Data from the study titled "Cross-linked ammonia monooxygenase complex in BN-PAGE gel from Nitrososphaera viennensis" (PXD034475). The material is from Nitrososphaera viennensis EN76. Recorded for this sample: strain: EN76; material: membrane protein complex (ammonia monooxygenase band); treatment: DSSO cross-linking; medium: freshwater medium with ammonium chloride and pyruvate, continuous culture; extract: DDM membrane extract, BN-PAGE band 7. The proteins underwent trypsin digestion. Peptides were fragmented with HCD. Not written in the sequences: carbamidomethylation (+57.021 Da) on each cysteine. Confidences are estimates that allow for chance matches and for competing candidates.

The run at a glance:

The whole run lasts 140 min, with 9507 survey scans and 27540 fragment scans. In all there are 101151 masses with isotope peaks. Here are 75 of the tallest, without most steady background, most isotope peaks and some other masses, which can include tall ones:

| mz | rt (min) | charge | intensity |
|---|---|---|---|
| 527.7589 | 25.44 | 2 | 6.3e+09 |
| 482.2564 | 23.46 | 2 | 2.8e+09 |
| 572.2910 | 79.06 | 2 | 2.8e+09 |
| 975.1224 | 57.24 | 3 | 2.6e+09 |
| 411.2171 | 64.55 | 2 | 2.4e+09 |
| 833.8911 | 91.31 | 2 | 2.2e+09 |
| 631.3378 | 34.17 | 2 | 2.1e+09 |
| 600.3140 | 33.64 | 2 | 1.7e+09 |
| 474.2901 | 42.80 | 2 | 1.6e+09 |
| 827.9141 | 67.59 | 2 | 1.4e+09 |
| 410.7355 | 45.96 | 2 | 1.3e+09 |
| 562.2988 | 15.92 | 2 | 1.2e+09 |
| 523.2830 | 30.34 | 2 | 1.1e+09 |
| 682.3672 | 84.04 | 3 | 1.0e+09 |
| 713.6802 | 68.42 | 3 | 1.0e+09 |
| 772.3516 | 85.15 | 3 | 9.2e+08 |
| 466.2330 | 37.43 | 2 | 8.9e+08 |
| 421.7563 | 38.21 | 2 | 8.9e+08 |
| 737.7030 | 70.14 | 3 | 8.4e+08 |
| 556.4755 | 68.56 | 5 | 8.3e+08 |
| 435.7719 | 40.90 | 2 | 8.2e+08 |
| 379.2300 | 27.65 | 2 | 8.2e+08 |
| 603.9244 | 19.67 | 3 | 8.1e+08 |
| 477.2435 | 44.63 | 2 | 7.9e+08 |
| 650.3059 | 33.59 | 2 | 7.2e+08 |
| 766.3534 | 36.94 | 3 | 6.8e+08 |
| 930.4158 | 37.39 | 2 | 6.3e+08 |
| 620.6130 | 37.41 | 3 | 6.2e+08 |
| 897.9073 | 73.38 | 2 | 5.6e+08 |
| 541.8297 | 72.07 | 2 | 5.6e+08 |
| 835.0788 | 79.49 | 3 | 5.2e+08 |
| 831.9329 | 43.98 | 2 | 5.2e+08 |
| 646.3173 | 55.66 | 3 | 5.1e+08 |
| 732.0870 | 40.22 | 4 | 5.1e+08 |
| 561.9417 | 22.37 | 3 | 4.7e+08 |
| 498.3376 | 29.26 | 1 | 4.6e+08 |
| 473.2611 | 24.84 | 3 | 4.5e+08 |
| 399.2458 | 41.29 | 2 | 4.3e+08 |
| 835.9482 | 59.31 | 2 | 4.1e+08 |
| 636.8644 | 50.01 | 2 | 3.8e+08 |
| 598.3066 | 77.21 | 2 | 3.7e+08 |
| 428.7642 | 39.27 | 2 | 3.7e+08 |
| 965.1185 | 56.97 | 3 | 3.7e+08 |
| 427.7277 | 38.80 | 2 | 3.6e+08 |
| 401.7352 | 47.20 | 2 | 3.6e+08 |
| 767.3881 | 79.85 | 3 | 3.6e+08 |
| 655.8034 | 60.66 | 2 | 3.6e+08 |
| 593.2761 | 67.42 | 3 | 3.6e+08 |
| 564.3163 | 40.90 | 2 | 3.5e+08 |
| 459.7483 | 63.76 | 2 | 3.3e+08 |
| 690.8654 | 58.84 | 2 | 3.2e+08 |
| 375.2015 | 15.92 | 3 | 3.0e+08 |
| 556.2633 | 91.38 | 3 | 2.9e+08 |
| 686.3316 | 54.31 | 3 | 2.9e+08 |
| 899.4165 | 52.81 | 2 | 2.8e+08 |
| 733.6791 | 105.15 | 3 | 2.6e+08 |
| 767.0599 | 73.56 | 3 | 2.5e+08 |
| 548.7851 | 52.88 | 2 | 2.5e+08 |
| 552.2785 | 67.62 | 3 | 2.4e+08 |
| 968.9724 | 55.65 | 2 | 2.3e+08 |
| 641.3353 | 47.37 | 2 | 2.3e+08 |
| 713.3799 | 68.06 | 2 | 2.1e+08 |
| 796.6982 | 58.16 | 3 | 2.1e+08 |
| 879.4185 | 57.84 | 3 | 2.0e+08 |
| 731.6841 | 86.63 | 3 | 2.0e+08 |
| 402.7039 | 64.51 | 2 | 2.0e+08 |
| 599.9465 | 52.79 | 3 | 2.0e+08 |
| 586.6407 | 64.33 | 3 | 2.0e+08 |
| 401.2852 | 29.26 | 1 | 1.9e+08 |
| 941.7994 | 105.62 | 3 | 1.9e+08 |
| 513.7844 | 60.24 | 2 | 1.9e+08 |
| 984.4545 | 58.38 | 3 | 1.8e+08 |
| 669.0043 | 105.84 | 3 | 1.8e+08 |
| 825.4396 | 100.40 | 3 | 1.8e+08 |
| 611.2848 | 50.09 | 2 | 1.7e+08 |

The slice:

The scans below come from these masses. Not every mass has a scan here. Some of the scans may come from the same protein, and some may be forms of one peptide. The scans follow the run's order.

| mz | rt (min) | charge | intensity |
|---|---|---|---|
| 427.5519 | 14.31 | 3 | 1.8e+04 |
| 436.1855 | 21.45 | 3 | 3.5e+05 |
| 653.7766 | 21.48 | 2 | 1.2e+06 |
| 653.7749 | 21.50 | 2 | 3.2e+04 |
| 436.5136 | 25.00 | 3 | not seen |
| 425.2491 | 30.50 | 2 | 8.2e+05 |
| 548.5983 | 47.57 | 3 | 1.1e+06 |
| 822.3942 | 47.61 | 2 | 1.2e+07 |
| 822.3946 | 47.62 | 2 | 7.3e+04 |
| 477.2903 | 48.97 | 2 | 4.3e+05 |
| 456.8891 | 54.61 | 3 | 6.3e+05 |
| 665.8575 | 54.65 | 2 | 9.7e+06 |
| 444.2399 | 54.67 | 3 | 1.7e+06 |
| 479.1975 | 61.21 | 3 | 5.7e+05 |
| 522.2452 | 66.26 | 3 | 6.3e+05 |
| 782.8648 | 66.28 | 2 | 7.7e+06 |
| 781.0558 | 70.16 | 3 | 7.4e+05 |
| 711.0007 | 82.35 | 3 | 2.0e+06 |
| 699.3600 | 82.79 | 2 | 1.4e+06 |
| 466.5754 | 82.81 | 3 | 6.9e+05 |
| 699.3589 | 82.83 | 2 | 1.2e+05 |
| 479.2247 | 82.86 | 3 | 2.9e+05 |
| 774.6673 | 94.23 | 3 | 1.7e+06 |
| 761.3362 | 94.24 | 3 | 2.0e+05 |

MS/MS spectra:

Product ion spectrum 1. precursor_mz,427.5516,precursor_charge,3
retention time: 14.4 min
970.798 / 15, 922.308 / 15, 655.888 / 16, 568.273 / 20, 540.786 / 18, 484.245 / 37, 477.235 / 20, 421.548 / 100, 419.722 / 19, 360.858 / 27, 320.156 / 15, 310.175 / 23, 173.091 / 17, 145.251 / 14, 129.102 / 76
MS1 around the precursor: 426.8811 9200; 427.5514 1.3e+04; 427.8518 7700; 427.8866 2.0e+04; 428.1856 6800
Peak identities: 310.175 is y2, 419.722 is y6^2+, 484.245 is y7^2+, 540.786 is y8^2+, 360.858 is y8^3+, 129.102 is y1-18, 477.235 is b8-18^2+, 173.091 is a2, 421.548 is parent-18^3+
Peptide candidates:
1) EALEKDREYK 0.90

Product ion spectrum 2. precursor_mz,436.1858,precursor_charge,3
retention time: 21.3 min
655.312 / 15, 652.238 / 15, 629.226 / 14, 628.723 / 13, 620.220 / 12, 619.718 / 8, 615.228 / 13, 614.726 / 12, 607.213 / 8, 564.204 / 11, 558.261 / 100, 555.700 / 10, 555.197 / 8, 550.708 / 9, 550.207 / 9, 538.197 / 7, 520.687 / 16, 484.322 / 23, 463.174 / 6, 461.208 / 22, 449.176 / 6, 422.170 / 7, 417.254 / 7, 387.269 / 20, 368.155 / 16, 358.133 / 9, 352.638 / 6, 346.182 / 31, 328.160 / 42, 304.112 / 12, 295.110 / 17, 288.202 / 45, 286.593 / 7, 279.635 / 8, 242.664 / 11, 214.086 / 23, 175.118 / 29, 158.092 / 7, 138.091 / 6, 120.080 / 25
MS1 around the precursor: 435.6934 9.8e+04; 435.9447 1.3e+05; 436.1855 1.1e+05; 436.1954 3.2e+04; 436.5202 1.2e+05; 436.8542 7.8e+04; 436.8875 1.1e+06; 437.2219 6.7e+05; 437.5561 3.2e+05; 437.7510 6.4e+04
Peak identities: 175.118 is y1, 346.182 is y3, 461.208 is y4, 558.261 is y5, 279.635 is y5^2+, 655.312 is y6, 328.160 is y6^2+, 295.110 is b2, 538.197 is b4, 652.238 is b5, 158.092 is y1-17, 358.133 is int QDN, 120.080 is Imm-F
Peptide candidates:
1) FM[Oxidation]QDNPPDNGR 0.99

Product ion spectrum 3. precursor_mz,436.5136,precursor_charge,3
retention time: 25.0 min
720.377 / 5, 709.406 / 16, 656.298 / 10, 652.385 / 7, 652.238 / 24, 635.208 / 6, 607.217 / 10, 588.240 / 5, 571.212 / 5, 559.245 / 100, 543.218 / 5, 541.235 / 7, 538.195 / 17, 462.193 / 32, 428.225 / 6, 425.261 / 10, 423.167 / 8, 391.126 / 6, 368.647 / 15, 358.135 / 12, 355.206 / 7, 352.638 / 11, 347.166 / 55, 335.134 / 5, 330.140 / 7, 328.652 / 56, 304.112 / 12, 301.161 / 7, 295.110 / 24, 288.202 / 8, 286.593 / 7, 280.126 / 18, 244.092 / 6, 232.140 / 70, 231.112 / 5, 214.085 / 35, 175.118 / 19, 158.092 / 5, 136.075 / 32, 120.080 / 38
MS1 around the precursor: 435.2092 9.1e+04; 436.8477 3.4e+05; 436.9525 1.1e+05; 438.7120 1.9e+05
Compared with scan 2, the neutral mass is about 0.98 Da heavier. The peaks in common include that scan's b2, b4, b5 and y1. Moved by the same mass, divided by the ion's charge: that scan's y3 to 347.166, y4 to 462.193, y5 to 559.245, y5^2+ to 280.126, y6 to 656.298.
Peak identities: 175.118 is y1, 232.140 is y2, 347.166 is y3, 462.193 is y4, 559.245 is y5, 280.126 is y5^2+, 656.298 is y6, 328.652 is y6^2+, 295.110 is b2, 423.167 is b3, 538.195 is b4, 652.238 is b5, 158.092 is y1-17, 330.140 is y3-17, 541.235 is y5-18, 231.112 is b2-64, 588.240 is b5-64, 635.208 is b5-17, 244.092 is int QD, 358.135 is int QDN, 391.126 is int M[Oxidation]QD, 120.080 is Imm-F
Peptide candidates:
1) FM[Oxidation]QDNPPDN[Deamidated]GR 0.99

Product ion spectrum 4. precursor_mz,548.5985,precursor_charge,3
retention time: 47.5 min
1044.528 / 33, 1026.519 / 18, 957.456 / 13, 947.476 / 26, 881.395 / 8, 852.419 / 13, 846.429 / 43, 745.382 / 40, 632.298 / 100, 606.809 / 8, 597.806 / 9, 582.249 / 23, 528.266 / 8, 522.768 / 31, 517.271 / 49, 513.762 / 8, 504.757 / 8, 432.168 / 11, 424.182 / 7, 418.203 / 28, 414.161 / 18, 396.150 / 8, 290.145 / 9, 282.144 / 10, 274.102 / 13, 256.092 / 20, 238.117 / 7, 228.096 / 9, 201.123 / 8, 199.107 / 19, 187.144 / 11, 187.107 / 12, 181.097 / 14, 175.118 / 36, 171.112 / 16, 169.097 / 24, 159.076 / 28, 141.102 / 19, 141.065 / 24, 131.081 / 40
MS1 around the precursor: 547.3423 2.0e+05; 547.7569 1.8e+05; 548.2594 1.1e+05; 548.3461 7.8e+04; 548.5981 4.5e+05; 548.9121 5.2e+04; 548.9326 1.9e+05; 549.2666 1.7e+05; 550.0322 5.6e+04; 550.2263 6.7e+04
Peak identities: 175.118 is y1, 290.145 is y2, 418.203 is y3, 517.271 is y4, 632.298 is y5, 745.382 is y6, 846.429 is y7, 947.476 is y8, 1044.528 is y9, 522.768 is y9^2+, 606.809 is y11^2+, 159.076 is b2, 274.102 is b3, 432.168 is b5, 1026.519 is y9-18, 513.762 is y9-18^2+, 597.806 is y11-18^2+, 141.065 is b2-18, 256.092 is b3-18, 414.161 is b5-18, 582.249 is b7-18, 881.395 is b10-18, 131.081 is a2, 141.102 is int PA-28, 169.097 is int PA, 171.112 is int TP-28, 181.097 is int TP-18, 199.107 is int TP, 528.266 is int PTTLD
Peptide candidates:
1) GTDGTPAPTTLDVQDR 0.99

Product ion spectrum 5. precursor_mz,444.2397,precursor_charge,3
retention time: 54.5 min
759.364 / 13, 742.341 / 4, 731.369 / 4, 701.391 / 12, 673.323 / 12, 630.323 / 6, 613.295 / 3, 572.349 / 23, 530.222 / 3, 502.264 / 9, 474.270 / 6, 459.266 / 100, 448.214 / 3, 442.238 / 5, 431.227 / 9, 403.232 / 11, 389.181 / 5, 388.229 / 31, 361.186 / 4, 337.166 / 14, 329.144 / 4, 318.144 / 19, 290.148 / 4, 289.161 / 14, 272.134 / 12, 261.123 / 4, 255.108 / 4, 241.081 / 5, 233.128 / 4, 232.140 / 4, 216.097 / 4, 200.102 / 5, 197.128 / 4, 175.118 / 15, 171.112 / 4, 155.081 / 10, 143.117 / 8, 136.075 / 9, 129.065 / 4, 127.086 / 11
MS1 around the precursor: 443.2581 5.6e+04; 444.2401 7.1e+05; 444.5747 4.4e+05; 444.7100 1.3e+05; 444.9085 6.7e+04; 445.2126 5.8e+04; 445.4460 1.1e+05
Peak identities: 175.118 is y1, 289.161 is y2, 388.229 is y3, 459.266 is y4, 572.349 is y5, 701.391 is y6, 155.081 is b2, 318.144 is b3, 431.227 is b4, 502.264 is b5, 630.323 is b6, 759.364 is b7, 272.134 is y2-17, 442.238 is y4-17, 613.295 is b6-17, 742.341 is b7-17, 127.086 is a2, 290.148 is a3, 403.232 is a4, 474.270 is a5, 731.369 is a7, 143.117 is int AV-28, 171.112 is int AV, 200.102 is int AQ, 233.128 is int PY-28, 261.123 is int PY, 329.144 is int AQE, 136.075 is Imm-Y
Peptide candidates:
1) GPYIAQEIAVNR 0.99

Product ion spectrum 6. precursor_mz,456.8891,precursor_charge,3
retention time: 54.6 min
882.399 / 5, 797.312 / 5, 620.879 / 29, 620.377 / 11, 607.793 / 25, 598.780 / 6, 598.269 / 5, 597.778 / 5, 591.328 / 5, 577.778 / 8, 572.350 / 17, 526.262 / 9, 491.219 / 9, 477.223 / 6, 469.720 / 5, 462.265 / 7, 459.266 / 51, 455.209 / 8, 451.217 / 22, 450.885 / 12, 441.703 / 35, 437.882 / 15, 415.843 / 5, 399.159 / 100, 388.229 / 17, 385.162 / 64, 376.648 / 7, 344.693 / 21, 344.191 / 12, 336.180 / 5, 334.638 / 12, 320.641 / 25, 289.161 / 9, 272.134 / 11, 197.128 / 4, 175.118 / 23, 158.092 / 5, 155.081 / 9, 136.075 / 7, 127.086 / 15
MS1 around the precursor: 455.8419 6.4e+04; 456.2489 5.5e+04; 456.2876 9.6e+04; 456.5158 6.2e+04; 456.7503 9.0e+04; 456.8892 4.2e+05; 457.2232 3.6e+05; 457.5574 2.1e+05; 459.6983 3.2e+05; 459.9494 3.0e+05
Compared with scan 5, this peptide measures about 37.95 Da heavier. Shared peaks include scan 5's b2, y1, y2, y3, y4 and y5. Shifted by that mass: that scan's b7 to 797.312.
Peak identities: 175.118 is y1, 289.161 is y2, 388.229 is y3, 459.266 is y4, 572.350 is y5, 469.720 is y8^2+, 526.262 is y9^2+, 607.793 is y10^2+, 437.882 is y11^3+, 155.081 is b2, 797.312 is b7, 158.092 is y1-17, 272.134 is y2-17, 127.086 is a2, 450.885 is parent-18^3+, 451.217 is parent-17^3+, 136.075 is Imm-Y
Peptide candidates:
1) GPYIAQEIAVNR with a calcium ion in place of two protons (+37.947 Da) (unlocalised) 0.90

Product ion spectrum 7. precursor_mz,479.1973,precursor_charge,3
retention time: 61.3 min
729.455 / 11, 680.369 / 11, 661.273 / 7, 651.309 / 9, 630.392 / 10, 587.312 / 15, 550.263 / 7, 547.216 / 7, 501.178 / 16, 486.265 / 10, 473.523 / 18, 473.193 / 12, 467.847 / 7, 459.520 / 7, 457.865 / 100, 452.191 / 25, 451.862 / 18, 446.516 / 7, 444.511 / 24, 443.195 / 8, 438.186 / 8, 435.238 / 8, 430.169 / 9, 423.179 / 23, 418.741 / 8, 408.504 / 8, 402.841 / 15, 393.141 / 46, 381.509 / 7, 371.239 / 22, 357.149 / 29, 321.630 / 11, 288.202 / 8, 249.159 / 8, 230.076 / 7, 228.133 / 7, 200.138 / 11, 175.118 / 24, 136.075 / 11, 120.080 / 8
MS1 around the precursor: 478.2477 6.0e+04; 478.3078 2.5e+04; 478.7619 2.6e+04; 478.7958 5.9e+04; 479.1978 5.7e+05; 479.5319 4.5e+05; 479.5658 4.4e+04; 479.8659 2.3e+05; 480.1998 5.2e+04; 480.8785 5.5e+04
Peak identities: 175.118 is y1, 288.202 is y2, 435.238 is y3, 550.263 is y4, 651.309 is y5, 547.216 is y9^2+, 402.841 is y10^3+, 661.273 is y11^2+, 230.076 is b2, 371.239 is y3-64, 486.265 is y4-64, 587.312 is y5-64, 457.865 is parent-64^3+, 473.193 is parent-18^3+, 473.523 is parent-17^3+, 120.080 is Imm-F
Peptide candidates:
1) NDIAFADTDM[Oxidation]LR plus a calcium ion in place of two protons (+37.947 Da), site not determined 0.90

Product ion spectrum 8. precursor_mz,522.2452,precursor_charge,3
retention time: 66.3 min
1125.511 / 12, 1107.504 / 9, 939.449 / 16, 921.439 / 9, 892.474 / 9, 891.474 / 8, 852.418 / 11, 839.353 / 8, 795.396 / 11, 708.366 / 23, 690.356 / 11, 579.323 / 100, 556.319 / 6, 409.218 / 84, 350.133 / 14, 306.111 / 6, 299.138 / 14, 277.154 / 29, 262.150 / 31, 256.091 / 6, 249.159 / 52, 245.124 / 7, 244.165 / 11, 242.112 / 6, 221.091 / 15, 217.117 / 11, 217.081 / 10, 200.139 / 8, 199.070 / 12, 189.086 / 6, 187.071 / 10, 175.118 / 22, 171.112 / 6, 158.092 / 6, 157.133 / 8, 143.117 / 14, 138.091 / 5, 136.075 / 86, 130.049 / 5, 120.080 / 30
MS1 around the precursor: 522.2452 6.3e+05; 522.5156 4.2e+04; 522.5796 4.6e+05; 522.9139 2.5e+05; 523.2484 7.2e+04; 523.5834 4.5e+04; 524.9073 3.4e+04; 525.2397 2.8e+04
Peak identities: 175.118 is y1, 262.150 is y2, 409.218 is y3, 579.323 is y5, 708.366 is y6, 795.396 is y7, 852.418 is y8, 939.449 is y9, 1125.511 is y11, 277.154 is b2, 158.092 is y1-17, 245.124 is y2-17, 690.356 is y6-18, 921.439 is y9-18, 1107.504 is y11-18, 839.353 is b8-18, 249.159 is a2, 143.117 is int GL-28, 171.112 is int GL, 187.071 is int GE, 189.086 is int ES-28, 199.070 is int ES-18, 217.081 is int ES, 221.091 is int YG, 350.133 is int YGE, 120.080 is Imm-F, 136.075 is Imm-Y
Peptide candidates:
1) IYYGESGSEGLFSR 0.99

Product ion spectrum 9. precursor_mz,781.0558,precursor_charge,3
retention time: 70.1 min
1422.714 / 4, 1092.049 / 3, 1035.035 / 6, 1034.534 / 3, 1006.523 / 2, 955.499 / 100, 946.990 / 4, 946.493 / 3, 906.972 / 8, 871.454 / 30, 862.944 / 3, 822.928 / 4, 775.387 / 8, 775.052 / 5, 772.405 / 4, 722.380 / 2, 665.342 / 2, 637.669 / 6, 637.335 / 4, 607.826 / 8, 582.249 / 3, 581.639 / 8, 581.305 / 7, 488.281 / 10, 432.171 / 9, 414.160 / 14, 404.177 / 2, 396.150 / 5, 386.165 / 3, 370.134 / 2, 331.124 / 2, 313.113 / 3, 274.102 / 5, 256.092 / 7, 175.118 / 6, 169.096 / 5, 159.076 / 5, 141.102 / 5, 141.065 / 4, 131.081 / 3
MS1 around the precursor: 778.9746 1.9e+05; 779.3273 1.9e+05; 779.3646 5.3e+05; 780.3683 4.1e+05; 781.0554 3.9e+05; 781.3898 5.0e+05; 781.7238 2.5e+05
Compared with scan 4, the neutral mass is about 697.37 Da heavier. The peaks in common include that scan's b2, b3, b5 and y1. Shifted by that mass, divided by the ion's charge: that scan's y9^2+ to 871.454 (y15^2+ here), y11^2+ to 955.499 (y17^2+ here).
Peak identities: 175.118 is y1, 488.281 is y4, 607.826 is y10^2+, 665.342 is y11^2+, 772.405 is y13^2+, 822.928 is y14^2+, 871.454 is y15^2+, 906.972 is y16^2+, 955.499 is y17^2+, 1034.534 is y19^2+, 1092.049 is y20^2+, 159.076 is b2, 274.102 is b3, 331.124 is b4, 432.171 is b5, 862.944 is y15-17^2+, 946.493 is y17-18^2+, 946.990 is y17-17^2+, 141.065 is b2-18, 256.092 is b3-18, 313.113 is b4-18, 414.160 is b5-18, 582.249 is b7-18, 131.081 is a2, 404.177 is a5, 775.052 is parent-18^3+, 775.387 is parent-17^3+, 141.102 is int PA-28, 169.096 is int PA, 1035.035 is y19^2+ iso1
Peptide candidates:
1) GTDGTPAPTTLDVQDRIDAIER 0.99

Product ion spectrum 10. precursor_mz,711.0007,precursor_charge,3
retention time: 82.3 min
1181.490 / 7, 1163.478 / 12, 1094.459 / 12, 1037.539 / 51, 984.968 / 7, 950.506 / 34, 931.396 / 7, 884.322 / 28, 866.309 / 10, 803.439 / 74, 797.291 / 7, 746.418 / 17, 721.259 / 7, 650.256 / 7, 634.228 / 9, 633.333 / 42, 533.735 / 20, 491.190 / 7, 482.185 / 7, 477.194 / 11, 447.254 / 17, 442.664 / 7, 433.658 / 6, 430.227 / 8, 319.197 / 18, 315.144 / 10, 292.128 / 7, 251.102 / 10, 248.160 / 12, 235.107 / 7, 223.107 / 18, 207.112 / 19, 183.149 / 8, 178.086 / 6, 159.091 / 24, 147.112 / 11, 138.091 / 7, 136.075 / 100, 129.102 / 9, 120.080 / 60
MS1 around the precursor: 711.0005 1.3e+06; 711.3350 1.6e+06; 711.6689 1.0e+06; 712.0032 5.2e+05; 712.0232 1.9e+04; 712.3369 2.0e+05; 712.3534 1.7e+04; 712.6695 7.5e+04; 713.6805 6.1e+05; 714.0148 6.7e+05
Peak identities: 147.112 is y1, 248.160 is y2, 319.197 is y3, 447.254 is y4, 633.333 is y5, 746.418 is y6, 803.439 is y7, 950.506 is y8, 1037.539 is y9, 251.102 is b2, 650.256 is b5, 797.291 is b6, 884.322 is b7, 442.664 is b7^2+, 491.190 is b8^2+, 1094.459 is b9, 1181.490 is b10, 129.102 is y1-18, 430.227 is y4-17, 866.309 is b7-18, 433.658 is b7-18^2+, 482.185 is b8-18^2+, 1163.478 is b10-18, 223.107 is a2, 207.112 is int SF-28, 235.107 is int SF, 292.128 is int SFG, 315.144 is int WQ, 120.080 is Imm-F, 136.075 is Imm-Y, 159.091 is Imm-W
Peptide candidates:
1) YSDFHM[Oxidation]SPLSFGLWQATK 0.99

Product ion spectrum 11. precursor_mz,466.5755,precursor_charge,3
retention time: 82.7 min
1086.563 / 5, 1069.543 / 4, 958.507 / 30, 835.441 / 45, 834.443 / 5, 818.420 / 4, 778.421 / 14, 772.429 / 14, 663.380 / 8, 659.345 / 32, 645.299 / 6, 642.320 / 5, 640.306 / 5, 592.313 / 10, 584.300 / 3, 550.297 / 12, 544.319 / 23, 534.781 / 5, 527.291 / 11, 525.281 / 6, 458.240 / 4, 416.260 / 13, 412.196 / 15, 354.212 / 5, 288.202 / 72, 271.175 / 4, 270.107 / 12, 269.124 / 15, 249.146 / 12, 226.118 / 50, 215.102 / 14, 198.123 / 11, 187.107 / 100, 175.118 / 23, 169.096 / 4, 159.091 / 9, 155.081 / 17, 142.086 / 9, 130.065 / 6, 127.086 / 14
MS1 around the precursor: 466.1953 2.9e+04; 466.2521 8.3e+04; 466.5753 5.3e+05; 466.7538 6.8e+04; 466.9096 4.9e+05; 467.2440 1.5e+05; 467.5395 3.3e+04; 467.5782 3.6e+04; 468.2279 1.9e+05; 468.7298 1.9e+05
Peak identities: 175.118 is y1, 288.202 is y2, 416.260 is y3, 544.319 is y4, 659.345 is y5, 772.429 is y6, 958.507 is y7, 1086.563 is y8, 592.313 is y9^2+, 215.102 is b2, 271.175 is y2-17, 527.291 is y4-17, 642.320 is y5-17, 1069.543 is y8-17, 534.781 is y8-18^2+, 187.107 is a2, 198.123 is int PQ-28, 226.118 is int PQ, 412.196 is int PQW, 525.281 is int PQWL, 640.306 is int PQWLD, 159.091 is Imm-W
Peptide candidates:
1) DVPQWLDQQIR 0.99

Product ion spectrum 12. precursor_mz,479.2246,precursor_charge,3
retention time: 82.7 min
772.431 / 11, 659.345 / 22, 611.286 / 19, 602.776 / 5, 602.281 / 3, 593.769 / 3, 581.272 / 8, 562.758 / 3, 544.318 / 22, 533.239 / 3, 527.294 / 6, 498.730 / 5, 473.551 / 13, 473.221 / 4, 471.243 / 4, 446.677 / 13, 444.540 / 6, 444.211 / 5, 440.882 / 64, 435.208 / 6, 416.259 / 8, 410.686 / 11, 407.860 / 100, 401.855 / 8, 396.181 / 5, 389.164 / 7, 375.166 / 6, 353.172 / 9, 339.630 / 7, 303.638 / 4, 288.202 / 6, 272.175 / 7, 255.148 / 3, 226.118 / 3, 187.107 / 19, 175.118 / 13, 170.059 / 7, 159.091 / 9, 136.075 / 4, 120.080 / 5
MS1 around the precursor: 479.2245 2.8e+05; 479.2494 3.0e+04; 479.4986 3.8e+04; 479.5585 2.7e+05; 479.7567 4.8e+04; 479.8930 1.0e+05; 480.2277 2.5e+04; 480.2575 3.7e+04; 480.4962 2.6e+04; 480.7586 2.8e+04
Peak identities: no ion series assigned
Peptide candidates: unassigned

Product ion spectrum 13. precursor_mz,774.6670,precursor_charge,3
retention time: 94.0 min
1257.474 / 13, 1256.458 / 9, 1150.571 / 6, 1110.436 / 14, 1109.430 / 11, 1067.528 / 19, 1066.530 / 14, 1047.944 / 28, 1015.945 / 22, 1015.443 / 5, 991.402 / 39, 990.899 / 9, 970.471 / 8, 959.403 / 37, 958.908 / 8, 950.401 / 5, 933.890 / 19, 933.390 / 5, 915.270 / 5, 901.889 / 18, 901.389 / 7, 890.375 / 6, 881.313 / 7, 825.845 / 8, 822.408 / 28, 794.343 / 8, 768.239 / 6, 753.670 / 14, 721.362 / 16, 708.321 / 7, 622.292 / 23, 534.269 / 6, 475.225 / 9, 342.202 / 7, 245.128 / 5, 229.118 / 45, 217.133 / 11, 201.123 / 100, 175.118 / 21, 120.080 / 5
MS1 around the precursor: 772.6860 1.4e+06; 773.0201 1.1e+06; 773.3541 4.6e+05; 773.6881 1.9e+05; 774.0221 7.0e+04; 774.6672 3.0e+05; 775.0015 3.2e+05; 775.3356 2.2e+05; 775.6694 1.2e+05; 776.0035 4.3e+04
Peak identities: 175.118 is y1, 475.225 is y4, 622.292 is y5, 721.362 is y6, 822.408 is y7, 1066.530 is y9, 825.845 is y15^2+, 933.390 is y17^2+, 990.899 is y18^2+, 229.118 is b2, 342.202 is b3, 1109.430 is b11, 1256.458 is b12, 901.389 is y17-64^2+, 958.908 is y18-64^2+, 201.123 is a2, 217.133 is int PF-28, 245.128 is int PF, 120.080 is Imm-F, 1110.436 is b11 iso1
Peptide candidates:
1) DIIDSQGDAGDM[Oxidation]PFTVFANDR and a sodium ion in place of a proton (+21.982 Da), position not fixed by the fragments 0.90

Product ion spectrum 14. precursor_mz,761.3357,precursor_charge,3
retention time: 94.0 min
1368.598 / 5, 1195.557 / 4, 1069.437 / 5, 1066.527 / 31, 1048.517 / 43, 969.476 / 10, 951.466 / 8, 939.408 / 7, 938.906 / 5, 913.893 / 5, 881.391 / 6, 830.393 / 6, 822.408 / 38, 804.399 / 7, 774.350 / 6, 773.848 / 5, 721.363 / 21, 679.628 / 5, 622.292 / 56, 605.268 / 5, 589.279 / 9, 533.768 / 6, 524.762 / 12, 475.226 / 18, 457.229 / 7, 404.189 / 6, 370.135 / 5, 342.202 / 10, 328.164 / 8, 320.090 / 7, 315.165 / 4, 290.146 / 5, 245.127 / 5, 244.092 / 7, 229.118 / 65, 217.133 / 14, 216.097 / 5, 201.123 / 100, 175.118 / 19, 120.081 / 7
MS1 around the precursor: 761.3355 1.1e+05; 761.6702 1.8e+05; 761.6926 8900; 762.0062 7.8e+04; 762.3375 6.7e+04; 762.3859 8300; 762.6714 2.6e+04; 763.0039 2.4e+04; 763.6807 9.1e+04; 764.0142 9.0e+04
Peak identities: 175.118 is y1, 290.146 is y2, 404.189 is y3, 475.226 is y4, 622.292 is y5, 721.363 is y6, 822.408 is y7, 969.476 is y8, 1066.527 is y9, 533.768 is y9^2+, 229.118 is b2, 342.202 is b3, 457.229 is b4, 1069.437 is b11, 605.268 is y5-17, 804.399 is y7-18, 951.466 is y8-18, 1048.517 is y9-18, 524.762 is y9-18^2+, 1195.557 is y10-18, 201.123 is a2, 217.133 is int PF-28, 244.092 is int GDA, 245.127 is int PF, 320.090 is int GDM[Oxidation], 370.135 is int DS[Dehydrated]QG, 120.081 is Imm-F
Peptide candidates:
1) DIIDS[Dehydrated]QGDAGDM[Oxidation]PFTVFANDR 0.25
2) DIIDSQGDAGDM[Oxidation]PFT[Dehydrated]VFANDR 0.20
3) DIIDSQGD[Dehydrated]AGDM[Oxidation]PFTVFANDR 0.15
4) DIIDSQGDAGD[Dehydrated]M[Oxidation]PFTVFANDR 0.15
Localization is not certain.

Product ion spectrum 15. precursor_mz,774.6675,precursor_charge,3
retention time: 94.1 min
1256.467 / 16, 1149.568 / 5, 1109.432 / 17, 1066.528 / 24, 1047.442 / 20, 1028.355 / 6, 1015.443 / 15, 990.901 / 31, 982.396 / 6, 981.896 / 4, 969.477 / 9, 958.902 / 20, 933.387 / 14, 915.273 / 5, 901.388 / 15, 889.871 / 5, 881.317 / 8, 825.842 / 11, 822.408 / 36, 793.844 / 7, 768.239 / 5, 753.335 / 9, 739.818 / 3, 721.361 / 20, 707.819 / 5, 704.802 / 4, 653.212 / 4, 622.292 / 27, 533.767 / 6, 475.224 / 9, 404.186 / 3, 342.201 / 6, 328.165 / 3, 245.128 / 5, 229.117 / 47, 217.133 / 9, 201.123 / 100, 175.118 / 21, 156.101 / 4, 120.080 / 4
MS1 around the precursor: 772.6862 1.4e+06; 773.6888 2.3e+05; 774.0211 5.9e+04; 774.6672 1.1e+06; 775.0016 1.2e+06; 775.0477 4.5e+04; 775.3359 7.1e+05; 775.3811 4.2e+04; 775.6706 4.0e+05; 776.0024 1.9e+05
Same precursor as scan 13 and at about the same time. A modification may sit on another residue here, which would move the fragments between the two sites. Shared peaks include scan 13's y4, y5, y6, y7, y9, y15^2+, y17^2+ and y18^2+.
Peak identities: 175.118 is y1, 404.186 is y3, 475.224 is y4, 622.292 is y5, 721.361 is y6, 822.408 is y7, 969.477 is y8, 1066.528 is y9, 533.767 is y9^2+, 825.842 is y15^2+, 889.871 is y16^2+, 933.387 is y17^2+, 990.901 is y18^2+, 1047.442 is y19^2+, 229.117 is b2, 342.201 is b3, 1109.432 is b11, 1256.467 is b12, 1149.568 is y10-64, 793.844 is y15-64^2+, 901.388 is y17-64^2+, 958.902 is y18-64^2+, 981.896 is y18-18^2+, 982.396 is y18-17^2+, 1015.443 is y19-64^2+, 201.123 is a2, 753.335 is parent-64^3+, 217.133 is int PF-28, 245.128 is int PF, 120.080 is Imm-F
Peptide candidates:
1) DIIDSQGDAGDM[Oxidation]PFTVFANDR and a sodium ion in place of a proton (+21.982 Da), position not fixed by the fragments 0.90

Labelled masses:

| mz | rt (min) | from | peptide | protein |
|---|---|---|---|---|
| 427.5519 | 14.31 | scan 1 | EALEKDREYK | Uncharacterized protein (A0A060HGU1) |
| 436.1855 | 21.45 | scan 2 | FM[Oxidation]QDNPPDNGR | Uncharacterized protein (A0A060HGU1) |
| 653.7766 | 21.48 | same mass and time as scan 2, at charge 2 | FM[Oxidation]QDNPPDNGR | Uncharacterized protein (A0A060HGU1) |
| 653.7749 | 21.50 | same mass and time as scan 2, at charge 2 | FM[Oxidation]QDNPPDNGR | Uncharacterized protein (A0A060HGU1) |
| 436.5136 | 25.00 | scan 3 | FM[Oxidation]QDNPPDN[Deamidated]GR | Uncharacterized protein (A0A060HGU1) |
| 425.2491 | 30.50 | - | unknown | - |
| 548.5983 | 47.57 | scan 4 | GTDGTPAPTTLDVQDR | Uncharacterized protein (A0A060HGU1) |
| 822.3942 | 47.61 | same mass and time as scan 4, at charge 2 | GTDGTPAPTTLDVQDR | Uncharacterized protein (A0A060HGU1) |
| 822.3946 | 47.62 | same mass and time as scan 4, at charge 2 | GTDGTPAPTTLDVQDR | Uncharacterized protein (A0A060HGU1) |
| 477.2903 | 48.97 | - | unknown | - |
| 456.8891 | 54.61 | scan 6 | GPYIAQEIAVNR, carrying a calcium ion in place of two protons (+37.947 Da) at an undetermined site | Uncharacterized protein (A0A060HGU1) |
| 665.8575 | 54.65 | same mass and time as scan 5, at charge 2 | GPYIAQEIAVNR | Uncharacterized protein (A0A060HGU1) |
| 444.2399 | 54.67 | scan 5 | GPYIAQEIAVNR | Uncharacterized protein (A0A060HGU1) |
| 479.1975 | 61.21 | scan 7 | NDIAFADTDM[Oxidation]LR + a calcium ion in place of two protons (+37.947 Da) (site open) | Uncharacterized protein (A0A060HGU1) |
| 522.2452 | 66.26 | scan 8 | IYYGESGSEGLFSR | Uncharacterized protein (A0A060HGU1) |
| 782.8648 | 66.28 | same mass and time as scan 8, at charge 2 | IYYGESGSEGLFSR | Uncharacterized protein (A0A060HGU1) |
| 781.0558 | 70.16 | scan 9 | GTDGTPAPTTLDVQDRIDAIER | Uncharacterized protein (A0A060HGU1) |
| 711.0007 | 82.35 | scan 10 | YSDFHM[Oxidation]SPLSFGLWQATK | Uncharacterized protein (A0A060HGU1) |
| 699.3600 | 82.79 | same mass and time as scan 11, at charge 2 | DVPQWLDQQIR | Uncharacterized protein (A0A060HGU1) |
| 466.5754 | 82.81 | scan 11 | DVPQWLDQQIR | Uncharacterized protein (A0A060HGU1) |
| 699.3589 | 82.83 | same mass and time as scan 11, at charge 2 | DVPQWLDQQIR | Uncharacterized protein (A0A060HGU1) |
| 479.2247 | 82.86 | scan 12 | unknown | - |
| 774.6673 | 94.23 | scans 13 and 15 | DIIDSQGDAGDM[Oxidation]PFTVFANDR plus a sodium ion in place of a proton (+21.982 Da), site not determined | PEFG-CTERM sorting domain-containing protein (A0A060HTW6) |
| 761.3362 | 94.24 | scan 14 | DIIDS[Dehydrated]QGDAGDM[Oxidation]PFTVFANDR (only a guess) | PEFG-CTERM sorting domain-containing protein (A0A060HTW6), if the peptide is right |

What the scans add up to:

- Scans 1, 2, 3, 4, 5, 6, 7, 8, 9, 10 and 11: 9 peptides of Uncharacterized protein (NVIE_005910, A0A060HGU1). These scans cover residues 111-128, 332-343, 402-413, 474-487, 650-660, 771-780, 869-890 and 934-944 of its 976 residues.